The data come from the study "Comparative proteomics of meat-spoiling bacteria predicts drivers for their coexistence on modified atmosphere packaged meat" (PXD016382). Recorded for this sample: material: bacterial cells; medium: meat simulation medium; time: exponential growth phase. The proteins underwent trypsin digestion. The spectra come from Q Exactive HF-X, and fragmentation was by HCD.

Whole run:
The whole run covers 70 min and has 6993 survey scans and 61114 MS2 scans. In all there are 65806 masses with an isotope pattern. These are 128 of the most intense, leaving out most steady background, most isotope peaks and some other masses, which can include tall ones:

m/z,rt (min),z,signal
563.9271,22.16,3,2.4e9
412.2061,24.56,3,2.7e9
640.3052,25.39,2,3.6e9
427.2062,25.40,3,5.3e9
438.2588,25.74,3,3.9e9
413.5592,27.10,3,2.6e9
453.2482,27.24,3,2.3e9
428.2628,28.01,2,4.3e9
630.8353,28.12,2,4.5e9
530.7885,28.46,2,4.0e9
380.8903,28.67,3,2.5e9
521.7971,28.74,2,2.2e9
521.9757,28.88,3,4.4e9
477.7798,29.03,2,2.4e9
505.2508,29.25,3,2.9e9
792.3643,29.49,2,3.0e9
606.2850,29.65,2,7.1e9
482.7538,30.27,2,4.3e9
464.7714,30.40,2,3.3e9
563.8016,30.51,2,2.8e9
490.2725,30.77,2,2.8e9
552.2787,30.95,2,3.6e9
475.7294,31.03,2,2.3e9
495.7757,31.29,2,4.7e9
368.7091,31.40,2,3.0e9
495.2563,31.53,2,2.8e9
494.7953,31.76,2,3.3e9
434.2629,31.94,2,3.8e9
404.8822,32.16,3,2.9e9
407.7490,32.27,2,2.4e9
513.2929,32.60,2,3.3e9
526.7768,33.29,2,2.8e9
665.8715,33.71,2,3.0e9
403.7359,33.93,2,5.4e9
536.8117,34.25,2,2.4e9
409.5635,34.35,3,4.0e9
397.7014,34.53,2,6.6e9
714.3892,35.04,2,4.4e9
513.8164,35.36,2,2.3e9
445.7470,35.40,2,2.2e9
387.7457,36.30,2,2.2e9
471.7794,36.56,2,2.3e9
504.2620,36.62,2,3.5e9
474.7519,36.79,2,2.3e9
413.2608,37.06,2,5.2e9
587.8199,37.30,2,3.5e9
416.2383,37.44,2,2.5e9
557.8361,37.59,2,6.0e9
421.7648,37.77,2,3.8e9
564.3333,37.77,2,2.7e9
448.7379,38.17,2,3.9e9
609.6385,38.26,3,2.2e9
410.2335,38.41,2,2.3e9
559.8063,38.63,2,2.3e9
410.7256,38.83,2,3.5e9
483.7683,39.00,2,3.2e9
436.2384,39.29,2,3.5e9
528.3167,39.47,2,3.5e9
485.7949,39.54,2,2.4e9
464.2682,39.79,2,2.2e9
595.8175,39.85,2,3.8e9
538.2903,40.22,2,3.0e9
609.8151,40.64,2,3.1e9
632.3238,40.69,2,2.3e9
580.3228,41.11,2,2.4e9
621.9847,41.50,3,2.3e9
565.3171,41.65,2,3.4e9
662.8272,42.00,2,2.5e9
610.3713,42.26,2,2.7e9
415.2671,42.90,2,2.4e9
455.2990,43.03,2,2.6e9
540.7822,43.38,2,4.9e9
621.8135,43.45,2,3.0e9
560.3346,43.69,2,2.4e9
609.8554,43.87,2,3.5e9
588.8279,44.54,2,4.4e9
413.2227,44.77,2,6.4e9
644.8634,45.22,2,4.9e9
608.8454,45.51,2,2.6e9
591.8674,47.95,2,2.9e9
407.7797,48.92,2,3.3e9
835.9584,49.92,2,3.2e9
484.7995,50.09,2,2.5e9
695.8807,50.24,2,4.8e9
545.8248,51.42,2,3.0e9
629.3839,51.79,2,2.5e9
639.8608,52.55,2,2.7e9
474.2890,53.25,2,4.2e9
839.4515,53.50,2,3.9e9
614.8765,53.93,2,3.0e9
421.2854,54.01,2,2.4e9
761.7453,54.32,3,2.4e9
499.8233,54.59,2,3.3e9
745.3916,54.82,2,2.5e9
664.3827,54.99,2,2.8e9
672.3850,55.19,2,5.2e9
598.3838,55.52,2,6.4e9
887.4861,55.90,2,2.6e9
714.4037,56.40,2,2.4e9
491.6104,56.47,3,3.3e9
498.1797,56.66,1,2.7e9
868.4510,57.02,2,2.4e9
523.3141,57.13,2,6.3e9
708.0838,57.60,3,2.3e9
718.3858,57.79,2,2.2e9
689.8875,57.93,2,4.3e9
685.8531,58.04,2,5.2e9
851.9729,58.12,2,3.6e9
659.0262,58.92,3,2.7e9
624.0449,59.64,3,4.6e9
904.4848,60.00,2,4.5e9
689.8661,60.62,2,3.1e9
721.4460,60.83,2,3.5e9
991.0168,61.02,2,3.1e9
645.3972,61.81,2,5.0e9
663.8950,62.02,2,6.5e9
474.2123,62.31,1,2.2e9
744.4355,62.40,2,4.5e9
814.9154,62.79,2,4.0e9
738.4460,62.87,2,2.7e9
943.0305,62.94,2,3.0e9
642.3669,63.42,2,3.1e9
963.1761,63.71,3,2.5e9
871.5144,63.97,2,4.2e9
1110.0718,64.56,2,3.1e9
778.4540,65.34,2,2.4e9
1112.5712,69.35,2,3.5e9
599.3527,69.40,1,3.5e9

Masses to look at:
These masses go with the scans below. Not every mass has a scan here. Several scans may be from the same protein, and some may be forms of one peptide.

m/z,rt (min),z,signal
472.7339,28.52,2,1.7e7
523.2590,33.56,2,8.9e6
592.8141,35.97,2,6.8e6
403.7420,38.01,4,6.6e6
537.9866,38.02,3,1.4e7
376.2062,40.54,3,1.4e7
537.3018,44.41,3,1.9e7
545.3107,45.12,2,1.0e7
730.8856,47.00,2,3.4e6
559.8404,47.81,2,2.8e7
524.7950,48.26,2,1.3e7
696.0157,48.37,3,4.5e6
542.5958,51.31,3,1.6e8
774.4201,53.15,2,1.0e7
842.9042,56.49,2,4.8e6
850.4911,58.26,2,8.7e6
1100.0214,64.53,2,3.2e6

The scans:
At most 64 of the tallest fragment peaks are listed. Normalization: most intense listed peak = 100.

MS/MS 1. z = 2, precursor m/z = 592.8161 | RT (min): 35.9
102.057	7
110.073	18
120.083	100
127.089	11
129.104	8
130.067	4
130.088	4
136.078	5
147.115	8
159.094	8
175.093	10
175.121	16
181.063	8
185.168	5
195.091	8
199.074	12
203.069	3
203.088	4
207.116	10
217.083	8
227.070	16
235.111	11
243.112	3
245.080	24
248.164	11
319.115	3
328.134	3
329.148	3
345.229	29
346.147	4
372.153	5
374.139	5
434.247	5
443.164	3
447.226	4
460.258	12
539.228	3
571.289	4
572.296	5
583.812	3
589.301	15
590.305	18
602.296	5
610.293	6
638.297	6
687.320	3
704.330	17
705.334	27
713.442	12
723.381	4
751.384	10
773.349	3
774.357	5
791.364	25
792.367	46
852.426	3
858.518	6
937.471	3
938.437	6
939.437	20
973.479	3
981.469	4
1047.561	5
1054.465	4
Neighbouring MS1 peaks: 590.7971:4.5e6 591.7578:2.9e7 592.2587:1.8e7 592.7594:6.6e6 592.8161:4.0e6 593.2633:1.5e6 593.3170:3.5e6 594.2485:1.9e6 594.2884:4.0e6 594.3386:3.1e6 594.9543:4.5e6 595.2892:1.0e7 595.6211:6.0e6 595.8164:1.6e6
Proposed sequence: HGQTDVLWTK - probable, 90%
Protein: Alpha/beta hydrolase (MX635_10060, A0AAW8RAP7)
Fragment assignments: {"110.073": "imm H", "129.104": "y1-H2O+", "130.088": "y1-NH3+", "147.115": "y1+", "159.094": "imm W", "195.091": "b2+", "248.164": "y2+", "434.247": "y3+", "539.228": "b5+", "583.812": "prec-H2O++", "638.297": "b6+", "751.384": "b7+", "937.471": "b8+", "1047.561": "y9+"}
Probably mixed in: EDFSDEDGIR [z=2] - y1+ 175.121, b2+ 245.080, y3+ 345.229, y4+ 460.258, y5+ 589.301, y6+ 704.330, y7+ 791.364, y8+ 938.437

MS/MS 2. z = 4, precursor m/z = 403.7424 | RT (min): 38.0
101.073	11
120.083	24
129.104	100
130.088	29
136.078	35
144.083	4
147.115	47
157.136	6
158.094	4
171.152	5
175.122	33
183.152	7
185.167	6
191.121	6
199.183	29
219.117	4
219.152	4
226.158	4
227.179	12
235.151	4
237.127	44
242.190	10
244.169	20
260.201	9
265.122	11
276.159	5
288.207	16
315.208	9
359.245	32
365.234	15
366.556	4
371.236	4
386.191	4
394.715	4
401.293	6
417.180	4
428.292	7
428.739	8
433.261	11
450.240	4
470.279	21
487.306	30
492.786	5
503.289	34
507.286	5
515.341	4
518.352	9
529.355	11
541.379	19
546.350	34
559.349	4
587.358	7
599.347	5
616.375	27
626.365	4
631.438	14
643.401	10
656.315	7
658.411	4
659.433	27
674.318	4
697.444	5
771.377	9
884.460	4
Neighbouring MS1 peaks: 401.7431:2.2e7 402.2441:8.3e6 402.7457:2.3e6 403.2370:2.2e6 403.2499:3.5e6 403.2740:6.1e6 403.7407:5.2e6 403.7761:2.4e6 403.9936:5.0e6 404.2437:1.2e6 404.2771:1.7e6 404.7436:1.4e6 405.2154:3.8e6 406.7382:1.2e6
Proposed sequence: IKPGFDKEPIQAIR - probable, 90%
Protein: o-succinylbenzoate synthase (menC, A0A7Z8CZT8)
Fragment assignments: {"101.073": "imm Q", "120.083": "imm F", "158.094": "y1-NH3+", "175.122": "y1+", "242.190": "b2+", "288.207": "y2+", "359.245": "y3+", "470.279": "y4-NH3+", "487.306": "y4+", "697.444": "y6+"}

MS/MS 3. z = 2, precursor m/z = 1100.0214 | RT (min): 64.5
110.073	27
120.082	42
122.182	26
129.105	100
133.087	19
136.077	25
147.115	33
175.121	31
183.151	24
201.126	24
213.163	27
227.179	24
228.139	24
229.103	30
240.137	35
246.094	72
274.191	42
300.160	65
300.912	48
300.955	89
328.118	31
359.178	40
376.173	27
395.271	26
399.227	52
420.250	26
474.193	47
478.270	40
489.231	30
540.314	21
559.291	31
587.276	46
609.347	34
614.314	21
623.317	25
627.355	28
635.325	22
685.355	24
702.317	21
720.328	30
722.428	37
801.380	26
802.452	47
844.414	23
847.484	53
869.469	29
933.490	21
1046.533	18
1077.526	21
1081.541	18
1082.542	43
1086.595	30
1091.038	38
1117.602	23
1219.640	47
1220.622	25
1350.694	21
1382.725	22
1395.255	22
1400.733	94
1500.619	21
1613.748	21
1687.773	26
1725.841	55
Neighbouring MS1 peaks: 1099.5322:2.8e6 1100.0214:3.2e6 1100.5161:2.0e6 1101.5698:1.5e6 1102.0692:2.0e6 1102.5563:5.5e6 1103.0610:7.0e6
Proposed sequence: unknown

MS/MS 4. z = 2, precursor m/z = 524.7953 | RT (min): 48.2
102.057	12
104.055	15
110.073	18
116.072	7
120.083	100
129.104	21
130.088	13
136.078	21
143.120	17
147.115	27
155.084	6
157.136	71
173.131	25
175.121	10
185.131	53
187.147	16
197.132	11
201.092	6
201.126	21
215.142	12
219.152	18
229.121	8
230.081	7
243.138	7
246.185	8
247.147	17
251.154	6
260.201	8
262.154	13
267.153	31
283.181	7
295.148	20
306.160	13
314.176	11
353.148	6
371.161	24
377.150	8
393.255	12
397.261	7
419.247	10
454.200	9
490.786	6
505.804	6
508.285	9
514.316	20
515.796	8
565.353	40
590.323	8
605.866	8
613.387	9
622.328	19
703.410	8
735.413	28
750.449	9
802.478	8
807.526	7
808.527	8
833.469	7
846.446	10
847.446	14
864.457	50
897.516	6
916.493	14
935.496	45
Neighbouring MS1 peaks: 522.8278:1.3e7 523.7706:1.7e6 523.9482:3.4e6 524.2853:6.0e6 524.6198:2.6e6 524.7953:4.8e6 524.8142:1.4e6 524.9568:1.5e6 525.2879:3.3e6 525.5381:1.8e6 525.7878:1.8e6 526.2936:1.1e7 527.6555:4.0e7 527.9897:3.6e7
Proposed sequence: LAELNDFVK - confident, 99%
Protein: Metal ABC transporter substrate-binding protein (MX635_01915, A0AAW8R699)
Fragment assignments: {"102.057": "imm E", "120.083": "imm F", "129.104": "y1-H2O+", "130.088": "y1-NH3+", "147.115": "y1+", "157.136": "a2+", "185.131": "b2+", "201.092": "AE internal", "215.142": "EL-CO internal", "219.152": "FV-CO internal", "230.081": "ND internal", "243.138": "EL internal", "246.185": "y2+", "247.147": "FV internal", "314.176": "b3+", "377.150": "NDF internal", "393.255": "y3+", "508.285": "y4+", "622.328": "y5+", "735.413": "y6+", "846.446": "y7-H2O+", "864.457": "y7+", "935.496": "y8+"}
Probably mixed in: STIEVNDESLLFHVPNKR [z=4] - y1+ 175.121, y4+ 514.316, y5+ 613.387, y6+ 750.449, y7+ 897.516

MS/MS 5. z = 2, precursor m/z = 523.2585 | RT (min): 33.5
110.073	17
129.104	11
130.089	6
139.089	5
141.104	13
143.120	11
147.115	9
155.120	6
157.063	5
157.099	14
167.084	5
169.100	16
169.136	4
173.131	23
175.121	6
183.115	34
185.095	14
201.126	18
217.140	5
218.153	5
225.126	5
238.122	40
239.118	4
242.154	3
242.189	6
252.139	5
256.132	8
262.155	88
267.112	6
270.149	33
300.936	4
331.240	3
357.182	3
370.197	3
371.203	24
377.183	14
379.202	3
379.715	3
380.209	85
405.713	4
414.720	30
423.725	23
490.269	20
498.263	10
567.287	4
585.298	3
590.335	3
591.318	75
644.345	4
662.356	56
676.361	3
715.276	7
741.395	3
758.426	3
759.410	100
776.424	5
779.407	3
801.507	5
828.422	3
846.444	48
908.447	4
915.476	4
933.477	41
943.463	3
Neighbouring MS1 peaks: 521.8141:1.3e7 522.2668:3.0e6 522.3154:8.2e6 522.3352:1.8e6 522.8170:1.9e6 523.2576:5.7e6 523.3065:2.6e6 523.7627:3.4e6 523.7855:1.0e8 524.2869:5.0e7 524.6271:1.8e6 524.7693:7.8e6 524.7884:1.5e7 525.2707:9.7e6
Proposed sequence: HEADFDLAK - probable, 90%
Protein: Alpha/beta hydrolase (MX635_10060, A0AAW8RAP7)
Fragment assignments: {"110.073": "imm H", "129.104": "y1-H2O+", "130.089": "y1-NH3+", "147.115": "y1+", "201.126": "y2-NH3+", "218.153": "y2+", "239.118": "a2+", "267.112": "b2+", "331.240": "y3+", "715.276": "b6+", "779.407": "y7+", "908.447": "y8+"}

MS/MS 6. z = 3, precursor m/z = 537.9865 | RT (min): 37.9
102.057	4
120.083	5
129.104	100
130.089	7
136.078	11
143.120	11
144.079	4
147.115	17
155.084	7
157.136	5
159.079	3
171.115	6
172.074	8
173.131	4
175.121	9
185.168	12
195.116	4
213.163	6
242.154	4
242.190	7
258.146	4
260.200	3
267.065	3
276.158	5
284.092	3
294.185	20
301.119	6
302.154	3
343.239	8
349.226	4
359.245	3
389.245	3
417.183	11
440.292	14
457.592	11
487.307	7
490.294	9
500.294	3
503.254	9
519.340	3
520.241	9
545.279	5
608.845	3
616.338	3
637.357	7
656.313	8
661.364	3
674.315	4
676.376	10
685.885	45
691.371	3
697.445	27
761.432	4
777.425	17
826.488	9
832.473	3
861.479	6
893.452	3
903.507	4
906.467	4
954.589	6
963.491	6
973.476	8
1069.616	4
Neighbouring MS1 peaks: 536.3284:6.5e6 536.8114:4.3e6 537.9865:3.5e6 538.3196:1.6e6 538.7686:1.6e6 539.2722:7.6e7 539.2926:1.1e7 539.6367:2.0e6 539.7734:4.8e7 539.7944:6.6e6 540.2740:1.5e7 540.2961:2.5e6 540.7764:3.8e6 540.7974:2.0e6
Same neutral mass as scan 2, in a different charge state and at about the same time. Recurring here: that scan's b2+, y1+, y3+, y4+ and y6+.
Proposed sequence: IKPGFDKEPIQAIR - confident, 99%
Protein: o-succinylbenzoate synthase (menC, A0A7Z8CZT8)
Fragment assignments: {"102.057": "imm E", "120.083": "imm F", "175.121": "y1+", "242.190": "b2+", "302.154": "PGF internal", "349.226": "y6++", "359.245": "y3+", "417.183": "PGFD internal", "457.592": "y12+++", "487.307": "y4+", "500.294": "y13+++", "545.279": "PGFDK internal", "608.845": "y10++", "637.357": "y11++", "685.885": "y12++", "697.445": "y6+", "826.488": "y7+", "954.589": "y8+", "1069.616": "y9+"}

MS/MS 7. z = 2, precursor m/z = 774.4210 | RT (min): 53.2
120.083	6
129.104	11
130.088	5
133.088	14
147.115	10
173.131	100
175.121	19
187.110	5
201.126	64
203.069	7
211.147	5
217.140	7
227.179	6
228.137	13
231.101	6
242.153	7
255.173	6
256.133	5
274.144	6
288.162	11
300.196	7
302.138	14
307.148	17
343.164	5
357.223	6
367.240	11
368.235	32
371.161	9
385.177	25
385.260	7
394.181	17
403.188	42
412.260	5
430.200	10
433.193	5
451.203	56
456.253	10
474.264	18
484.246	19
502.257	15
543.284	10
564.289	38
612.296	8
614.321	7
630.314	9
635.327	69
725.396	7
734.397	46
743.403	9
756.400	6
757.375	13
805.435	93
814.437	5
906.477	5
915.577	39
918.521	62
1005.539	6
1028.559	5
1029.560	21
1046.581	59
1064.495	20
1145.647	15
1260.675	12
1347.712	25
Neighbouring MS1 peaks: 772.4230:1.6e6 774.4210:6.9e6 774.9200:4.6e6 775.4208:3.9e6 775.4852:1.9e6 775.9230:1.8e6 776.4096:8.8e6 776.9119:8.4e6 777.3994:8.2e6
Proposed sequence: SLSDVQLAVALGSC[Carbamidomethyl]K - confident, 99%
Protein: o-succinylbenzoate synthase (menC, A0A7Z8CZT8)
Fragment assignments: {"129.104": "y1-H2O+", "130.088": "y1-NH3+", "147.115": "y1+", "173.131": "a2+", "201.126": "b2+", "203.069": "SD internal", "228.137": "VQ internal", "242.153": "QL internal", "288.162": "b3+", "302.138": "SDV internal", "307.148": "y2+", "343.164": "DVQ internal", "385.177": "b4-H2O+", "394.181": "y3+", "403.188": "b4+", "412.260": "VQLA internal", "430.200": "SDVQ internal", "433.193": "y4-H2O+", "451.203": "y4+", "456.253": "DVQL internal", "474.264": "a5+", "484.246": "b5-H2O+", "502.257": "b5+", "564.289": "y5+", "630.314": "b6+", "635.327": "y6+", "725.396": "b7-H2O+", "734.397": "y7+", "743.403": "b7+", "805.435": "y8+", "814.437": "b8+", "918.521": "y9+", "1029.560": "y10-NH3+", "1046.581": "y10+", "1145.647": "y11+", "1260.675": "y12+", "1347.712": "y13+"}

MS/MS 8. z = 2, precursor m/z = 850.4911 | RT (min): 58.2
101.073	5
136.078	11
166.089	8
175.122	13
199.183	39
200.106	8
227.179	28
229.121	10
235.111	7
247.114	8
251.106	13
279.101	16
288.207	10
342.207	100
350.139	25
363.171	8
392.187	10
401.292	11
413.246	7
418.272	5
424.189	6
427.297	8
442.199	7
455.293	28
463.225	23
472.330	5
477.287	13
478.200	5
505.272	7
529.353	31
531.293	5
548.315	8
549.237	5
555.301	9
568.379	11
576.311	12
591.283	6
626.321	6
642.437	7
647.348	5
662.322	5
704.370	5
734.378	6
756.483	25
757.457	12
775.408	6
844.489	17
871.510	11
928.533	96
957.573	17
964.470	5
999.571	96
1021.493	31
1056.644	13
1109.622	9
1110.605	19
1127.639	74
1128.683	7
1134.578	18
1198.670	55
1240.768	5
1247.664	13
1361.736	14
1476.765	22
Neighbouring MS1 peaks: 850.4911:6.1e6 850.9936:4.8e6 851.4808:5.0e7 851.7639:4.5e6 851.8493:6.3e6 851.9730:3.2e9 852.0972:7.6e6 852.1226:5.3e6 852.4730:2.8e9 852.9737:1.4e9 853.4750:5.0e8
Proposed sequence: ETGATLAVLSPIEGITK - probable, 90%
Protein: Metal ABC transporter substrate-binding protein (MX635_01915, A0AAW8R699)
Fragment assignments: {"418.272": "y4+", "442.199": "b5-H2O+", "626.321": "b7-H2O+", "757.457": "y7+", "844.489": "y8+", "957.573": "y9+", "1056.644": "y10+", "1240.768": "y12+"}

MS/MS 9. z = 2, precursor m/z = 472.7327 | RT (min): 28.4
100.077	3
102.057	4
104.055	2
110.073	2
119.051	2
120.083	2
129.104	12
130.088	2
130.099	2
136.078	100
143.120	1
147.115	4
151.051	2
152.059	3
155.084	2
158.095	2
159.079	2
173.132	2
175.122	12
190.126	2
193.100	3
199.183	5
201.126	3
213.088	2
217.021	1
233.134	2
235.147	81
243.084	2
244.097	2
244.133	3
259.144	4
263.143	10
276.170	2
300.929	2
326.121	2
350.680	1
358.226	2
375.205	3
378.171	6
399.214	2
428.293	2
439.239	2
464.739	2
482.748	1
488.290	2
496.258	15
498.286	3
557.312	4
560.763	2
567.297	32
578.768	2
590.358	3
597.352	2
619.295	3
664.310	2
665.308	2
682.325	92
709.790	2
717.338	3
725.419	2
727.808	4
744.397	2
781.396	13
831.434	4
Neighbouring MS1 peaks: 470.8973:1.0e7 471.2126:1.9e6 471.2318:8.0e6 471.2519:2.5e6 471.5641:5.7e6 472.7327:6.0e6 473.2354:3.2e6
Proposed sequence: YVDAGYTR - confident, 99%
Protein: o-succinylbenzoate synthase (menC, A0A7Z8CZT8)
Fragment assignments: {"136.078": "imm Y", "158.095": "y1-NH3+", "175.122": "y1+", "235.147": "a2+", "244.097": "DAG internal", "259.144": "y2-NH3+", "263.143": "b2+", "276.170": "y2+", "378.171": "b3+", "439.239": "y3+", "496.258": "y4+", "567.297": "y5+", "664.310": "y6-H2O+", "682.325": "y6+", "781.396": "y7+"}

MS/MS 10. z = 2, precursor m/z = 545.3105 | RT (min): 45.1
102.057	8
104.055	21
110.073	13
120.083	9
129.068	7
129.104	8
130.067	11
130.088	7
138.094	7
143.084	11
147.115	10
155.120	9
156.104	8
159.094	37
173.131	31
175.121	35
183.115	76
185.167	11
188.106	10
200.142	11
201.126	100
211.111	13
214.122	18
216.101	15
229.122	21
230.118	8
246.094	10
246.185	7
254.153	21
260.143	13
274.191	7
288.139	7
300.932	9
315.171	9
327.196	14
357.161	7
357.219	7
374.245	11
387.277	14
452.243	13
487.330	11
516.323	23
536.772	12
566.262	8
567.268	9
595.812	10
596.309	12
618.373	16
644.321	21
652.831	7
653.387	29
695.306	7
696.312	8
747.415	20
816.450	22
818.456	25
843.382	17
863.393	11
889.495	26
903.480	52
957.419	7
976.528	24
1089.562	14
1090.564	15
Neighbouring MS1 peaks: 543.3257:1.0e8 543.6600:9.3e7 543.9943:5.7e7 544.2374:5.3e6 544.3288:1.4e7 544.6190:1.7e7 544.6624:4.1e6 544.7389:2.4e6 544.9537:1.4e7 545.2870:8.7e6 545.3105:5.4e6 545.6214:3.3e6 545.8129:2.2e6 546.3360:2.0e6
Proposed sequence: LSAAEMIQVK - confident, 99%
Protein: Ribosomal RNA large subunit methyltransferase H (rlmH, A0A2R8A4B3)
Fragment assignments: {"102.057": "imm E", "104.055": "imm M", "129.104": "y1-H2O+", "130.088": "y1-NH3+", "147.115": "y1+", "173.131": "a2+", "183.115": "b2-H2O+", "201.126": "b2+", "230.118": "SAA internal", "246.185": "y2+", "254.153": "b3-H2O+", "357.219": "y3-NH3+", "374.245": "y3+", "487.330": "y4+", "618.373": "y5+", "747.415": "y6+", "818.456": "y7+", "889.495": "y8+", "976.528": "y9+"}
Probably mixed in: EVVNTWSYHELVR [z=3] - y1+ 175.121, b2+ 229.122, y2+ 274.191, y3+ 387.277, y4+ 516.323, y5+ 653.387, y6+ 816.450, y7+ 903.480, y8+ 1089.562

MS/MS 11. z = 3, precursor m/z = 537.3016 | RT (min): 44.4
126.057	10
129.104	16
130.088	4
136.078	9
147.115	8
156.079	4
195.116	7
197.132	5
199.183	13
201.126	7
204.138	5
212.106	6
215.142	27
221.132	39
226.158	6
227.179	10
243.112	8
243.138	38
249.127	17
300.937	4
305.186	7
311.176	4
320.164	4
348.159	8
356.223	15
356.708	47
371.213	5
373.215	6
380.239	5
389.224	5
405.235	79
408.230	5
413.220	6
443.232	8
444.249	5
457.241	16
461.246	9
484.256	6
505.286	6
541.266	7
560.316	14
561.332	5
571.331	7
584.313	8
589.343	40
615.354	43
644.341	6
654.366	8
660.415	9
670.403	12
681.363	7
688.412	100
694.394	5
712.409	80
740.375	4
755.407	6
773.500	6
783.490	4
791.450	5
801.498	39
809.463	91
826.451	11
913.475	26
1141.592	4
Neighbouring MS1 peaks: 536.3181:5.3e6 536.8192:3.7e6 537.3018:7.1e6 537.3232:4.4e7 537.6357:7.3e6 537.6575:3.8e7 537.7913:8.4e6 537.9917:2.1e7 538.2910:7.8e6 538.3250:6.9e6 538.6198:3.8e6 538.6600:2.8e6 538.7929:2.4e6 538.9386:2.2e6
Proposed sequence: IELIEVPDEKAPEK - probable, 90%
Protein: Ribosomal RNA large subunit methyltransferase H (rlmH, A0A2R8A4B3)
Fragment assignments: {"129.104": "y1-H2O+", "130.088": "y1-NH3+", "147.115": "y1+", "215.142": "a2+", "243.138": "b2+", "356.223": "b3+", "373.215": "y3+", "444.249": "y4+", "457.241": "y8++", "913.475": "y8+", "1141.592": "y10+"}
Probably mixed in: KPYSIVIPPPNVTGK [z=3] - y2+ 204.138, b2+ 226.158, y3+ 305.186, b3+ 389.224, b5+ 589.343, y6+ 615.354, b6+ 688.412, y7+ 712.409, b7+ 801.498, y8+ 809.463

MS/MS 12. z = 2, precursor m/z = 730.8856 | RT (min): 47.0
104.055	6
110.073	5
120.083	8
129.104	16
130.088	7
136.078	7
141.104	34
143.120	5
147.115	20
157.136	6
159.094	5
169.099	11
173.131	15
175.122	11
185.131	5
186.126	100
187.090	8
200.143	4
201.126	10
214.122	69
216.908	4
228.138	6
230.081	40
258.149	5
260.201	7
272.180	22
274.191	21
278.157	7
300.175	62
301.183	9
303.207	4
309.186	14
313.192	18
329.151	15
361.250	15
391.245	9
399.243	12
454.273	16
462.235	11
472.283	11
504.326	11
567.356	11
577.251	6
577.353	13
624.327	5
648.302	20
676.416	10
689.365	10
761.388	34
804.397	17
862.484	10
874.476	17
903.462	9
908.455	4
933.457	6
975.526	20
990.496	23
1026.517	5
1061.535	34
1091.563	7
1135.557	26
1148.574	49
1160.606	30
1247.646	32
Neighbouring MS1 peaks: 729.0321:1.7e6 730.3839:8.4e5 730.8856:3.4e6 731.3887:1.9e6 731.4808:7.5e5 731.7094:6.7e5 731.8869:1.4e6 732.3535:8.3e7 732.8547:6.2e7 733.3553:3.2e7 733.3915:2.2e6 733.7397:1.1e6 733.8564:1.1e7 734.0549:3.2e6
Proposed sequence: NVVGDNGEVSVLMK - confident, 99%
Protein: Metal ABC transporter substrate-binding protein (MX635_01915, A0AAW8R699)
Fragment assignments: {"104.055": "imm M", "129.104": "y1-H2O+", "130.088": "y1-NH3+", "147.115": "y1+", "186.126": "a2+", "214.122": "b2+", "278.157": "y2+", "313.192": "b3+", "391.245": "y3+", "624.327": "y12++", "676.416": "y6+", "862.484": "y8+", "1091.563": "y10+", "1148.574": "y11+", "1247.646": "y12+"}
Probably mixed in: LWVASVDTQADVR [z=2] - y1+ 175.122, y2+ 274.191, b2+ 300.175, b3+ 399.243, y6+ 689.365, y7+ 804.397, y8+ 903.462, y9+ 990.496, y10+ 1061.535, y11+ 1160.606

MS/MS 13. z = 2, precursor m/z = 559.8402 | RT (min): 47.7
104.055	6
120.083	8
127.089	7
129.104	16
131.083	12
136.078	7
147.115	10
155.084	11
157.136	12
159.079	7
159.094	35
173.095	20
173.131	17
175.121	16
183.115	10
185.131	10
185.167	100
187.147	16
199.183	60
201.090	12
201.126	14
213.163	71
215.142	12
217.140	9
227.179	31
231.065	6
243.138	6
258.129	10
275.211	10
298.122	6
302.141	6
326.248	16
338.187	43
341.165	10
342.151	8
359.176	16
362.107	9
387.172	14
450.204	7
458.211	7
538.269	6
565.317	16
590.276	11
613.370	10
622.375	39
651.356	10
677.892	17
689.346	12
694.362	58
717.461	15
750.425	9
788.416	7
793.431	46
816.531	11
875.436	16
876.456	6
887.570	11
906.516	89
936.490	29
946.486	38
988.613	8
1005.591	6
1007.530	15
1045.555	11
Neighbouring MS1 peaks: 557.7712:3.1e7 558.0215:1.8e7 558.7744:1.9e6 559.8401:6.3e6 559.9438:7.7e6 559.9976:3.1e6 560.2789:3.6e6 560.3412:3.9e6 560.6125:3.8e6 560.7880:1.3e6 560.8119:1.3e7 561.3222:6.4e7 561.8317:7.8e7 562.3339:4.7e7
Proposed sequence: LVLVEQVYR - confident, 99%
Protein: Ribosomal RNA large subunit methyltransferase H (rlmH, A0A2R8A4B3)
Fragment assignments: {"136.078": "imm Y", "175.121": "y1+", "185.167": "a2+", "213.163": "b2+", "326.248": "b3+", "338.187": "y2+", "565.317": "y4+", "694.362": "y5+", "793.431": "y6+", "906.516": "y7+", "1005.591": "y8+"}
Probably mixed in: IAGEVLDTFR [z=2] - b2+ 185.131, y4+ 538.269, y5+ 651.356, y6+ 750.425, y8+ 936.490, y9+ 1007.530

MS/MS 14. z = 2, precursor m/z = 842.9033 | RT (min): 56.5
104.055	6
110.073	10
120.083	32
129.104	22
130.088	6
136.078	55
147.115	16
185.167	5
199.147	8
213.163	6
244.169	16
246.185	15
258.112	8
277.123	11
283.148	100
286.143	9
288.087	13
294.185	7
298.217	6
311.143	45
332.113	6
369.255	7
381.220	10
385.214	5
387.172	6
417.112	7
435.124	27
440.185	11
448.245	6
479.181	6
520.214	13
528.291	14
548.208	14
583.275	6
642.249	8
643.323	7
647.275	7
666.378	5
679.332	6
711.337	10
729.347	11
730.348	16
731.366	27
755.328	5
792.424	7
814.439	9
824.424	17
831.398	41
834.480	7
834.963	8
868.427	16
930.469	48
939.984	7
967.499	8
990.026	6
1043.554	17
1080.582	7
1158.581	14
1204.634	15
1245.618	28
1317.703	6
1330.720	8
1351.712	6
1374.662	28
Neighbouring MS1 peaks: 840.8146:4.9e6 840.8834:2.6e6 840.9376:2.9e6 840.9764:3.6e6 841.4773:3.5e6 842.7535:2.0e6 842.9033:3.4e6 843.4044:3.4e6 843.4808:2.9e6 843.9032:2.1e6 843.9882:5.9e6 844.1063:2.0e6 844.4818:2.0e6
Proposed sequence: YFESDIVTSDFSFK - confident, 99%
Protein: a variant or close relative of o-succinylbenzoate synthase (menC, A0A7Z8CZT8)
Fragment assignments: {"120.083": "imm F", "129.104": "y1-H2O+", "130.088": "y1-NH3+", "136.078": "imm Y", "147.115": "y1+", "185.167": "IV-CO internal", "213.163": "IV internal", "277.123": "FE internal", "283.148": "a2+", "294.185": "y2+", "311.143": "b2+", "332.113": "ESD internal", "381.220": "y3+", "440.185": "b3+", "479.181": "FESD internal", "528.291": "y4+", "642.249": "b5+", "643.323": "y5+", "730.348": "y6+", "755.328": "b6+", "831.398": "y7+", "930.469": "y8+", "1043.554": "y9+", "1158.581": "y10+", "1245.618": "y11+", "1374.662": "y12+"}
Probably mixed in: DGDM[Oxidation]IVIDGLEGDVLVHPADSDVK [z=3] - y2+ 246.185, b3+ 288.087, b4+ 435.124, y4+ 448.245, b5+ 548.208, b6+ 647.275, y7+ 731.366, y8+ 868.427, y9+ 967.499, y10+ 1080.582

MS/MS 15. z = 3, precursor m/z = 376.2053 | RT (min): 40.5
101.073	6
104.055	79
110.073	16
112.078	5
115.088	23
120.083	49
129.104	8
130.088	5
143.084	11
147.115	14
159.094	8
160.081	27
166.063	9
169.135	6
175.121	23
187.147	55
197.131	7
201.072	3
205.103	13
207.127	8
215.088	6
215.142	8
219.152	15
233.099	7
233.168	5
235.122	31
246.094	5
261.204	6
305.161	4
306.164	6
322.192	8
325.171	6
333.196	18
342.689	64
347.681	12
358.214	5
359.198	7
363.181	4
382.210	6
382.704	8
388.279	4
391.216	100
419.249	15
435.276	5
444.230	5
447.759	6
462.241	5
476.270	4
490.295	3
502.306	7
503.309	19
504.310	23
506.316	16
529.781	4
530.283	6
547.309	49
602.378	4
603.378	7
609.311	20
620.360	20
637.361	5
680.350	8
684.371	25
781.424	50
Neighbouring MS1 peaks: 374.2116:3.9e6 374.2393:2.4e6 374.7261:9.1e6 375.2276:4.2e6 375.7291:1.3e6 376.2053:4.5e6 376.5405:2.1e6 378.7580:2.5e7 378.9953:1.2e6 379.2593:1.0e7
Proposed sequence: MTLPHQLMR - confident, 99%
Protein: Ribosomal RNA large subunit methyltransferase H (rlmH, A0A2R8A4B3)
Fragment assignments: {"101.073": "imm Q", "104.055": "imm M", "110.073": "imm H", "175.121": "y1+", "187.147": "TL-CO internal", "197.131": "TL-H2O internal", "205.103": "a2+", "207.127": "PH-CO internal", "215.088": "b2-H2O+", "215.142": "TL internal", "233.099": "b2+", "235.122": "PH internal", "306.164": "y2+", "342.689": "y5++", "363.181": "PHQ internal", "382.704": "y6-NH3++", "391.216": "y6++", "419.249": "y3+", "447.759": "y7++", "476.270": "LPHQ internal", "530.283": "y4-NH3+", "547.309": "y4+", "684.371": "y5+", "781.424": "y6+"}

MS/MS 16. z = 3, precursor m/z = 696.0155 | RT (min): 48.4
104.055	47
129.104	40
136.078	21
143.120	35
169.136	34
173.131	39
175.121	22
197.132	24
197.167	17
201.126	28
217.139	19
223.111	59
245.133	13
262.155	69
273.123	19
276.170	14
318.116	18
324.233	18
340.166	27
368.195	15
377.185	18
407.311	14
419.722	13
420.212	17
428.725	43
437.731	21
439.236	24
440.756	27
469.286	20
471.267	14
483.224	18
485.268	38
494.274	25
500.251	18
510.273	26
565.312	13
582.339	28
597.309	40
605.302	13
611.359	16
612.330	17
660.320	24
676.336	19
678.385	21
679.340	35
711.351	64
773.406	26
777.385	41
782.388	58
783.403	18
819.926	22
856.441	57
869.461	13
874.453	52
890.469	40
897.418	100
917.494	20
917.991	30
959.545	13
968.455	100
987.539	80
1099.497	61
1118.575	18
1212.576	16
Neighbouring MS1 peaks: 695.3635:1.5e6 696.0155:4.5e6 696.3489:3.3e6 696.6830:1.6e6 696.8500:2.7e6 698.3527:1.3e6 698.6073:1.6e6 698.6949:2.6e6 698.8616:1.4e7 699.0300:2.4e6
Proposed sequence: ERYPNLTLMADANSAYTR - confident, 99%
Protein: o-succinylbenzoate synthase (menC, A0A7Z8CZT8)
Fragment assignments: {"104.055": "imm M", "136.078": "imm Y", "175.121": "y1+", "217.139": "LM-CO internal", "245.133": "LM internal", "273.123": "ANS internal", "276.170": "y2+", "318.116": "MAD internal", "428.725": "b7-H2O++", "437.731": "b7++", "439.236": "y3+", "485.268": "b8-H2O++", "494.274": "b8++", "510.273": "y4+", "597.309": "y5+", "660.320": "b5+", "679.340": "b12-H2O++", "711.351": "y6+", "773.406": "b6+", "782.388": "y7+", "856.441": "b7-H2O+", "874.453": "b7+", "897.418": "y8+", "959.545": "a8+", "968.455": "y9+", "987.539": "b8+", "1099.497": "y10+", "1118.575": "b9+", "1212.576": "y11+"}

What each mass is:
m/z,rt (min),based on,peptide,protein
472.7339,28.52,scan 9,YVDAGYTR,menC
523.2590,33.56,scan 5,HEADFDLAK,Alpha/beta hydrolase (A0AAW8RAP7)
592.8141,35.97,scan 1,HGQTDVLWTK,Alpha/beta hydrolase (A0AAW8RAP7)
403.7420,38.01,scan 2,IKPGFDKEPIQAIR,menC
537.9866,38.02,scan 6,IKPGFDKEPIQAIR,menC
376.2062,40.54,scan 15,MTLPHQLMR,rlmH
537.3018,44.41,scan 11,IELIEVPDEKAPEK,rlmH
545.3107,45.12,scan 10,LSAAEMIQVK,rlmH
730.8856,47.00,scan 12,NVVGDNGEVSVLMK,Metal ABC transporter substrate-binding protein (A0AAW8R699)
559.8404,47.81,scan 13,LVLVEQVYR,rlmH
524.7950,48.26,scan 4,LAELNDFVK,Metal ABC transporter substrate-binding protein (A0AAW8R699)
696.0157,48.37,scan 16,ERYPNLTLMADANSAYTR,menC
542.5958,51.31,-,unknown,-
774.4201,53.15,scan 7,SLSDVQLAVALGSC[Carbamidomethyl]K,menC
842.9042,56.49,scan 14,YFESDIVTSDFSFK,a variant or close relative of menC
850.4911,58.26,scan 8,ETGATLAVLSPIEGITK,Metal ABC transporter substrate-binding protein (A0AAW8R699)
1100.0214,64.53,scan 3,unknown,-

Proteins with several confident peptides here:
- Scans 1 and 5: 2 peptides of Alpha/beta hydrolase (MX635_10060, A0AAW8RAP7). These scans cover residues 132-140 and 170-179 of its 203 residues.
- Scans 2, 6, 7, 9, 14 and 16: 5 peptides of o-succinylbenzoate synthase (menC, A0A7Z8CZT8) or of its close relatives.
- Scans 4, 8 and 12: 3 peptides of Metal ABC transporter substrate-binding protein (MX635_01915, A0AAW8R699). These scans cover residues 50-63, 242-250 and 274-290 of its 315 residues.
- Scans 10, 11, 13 and 15: 4 peptides of Ribosomal RNA large subunit methyltransferase H (rlmH, A0A2R8A4B3). These scans cover residues 33-56 and 130-147 of its 159 residues.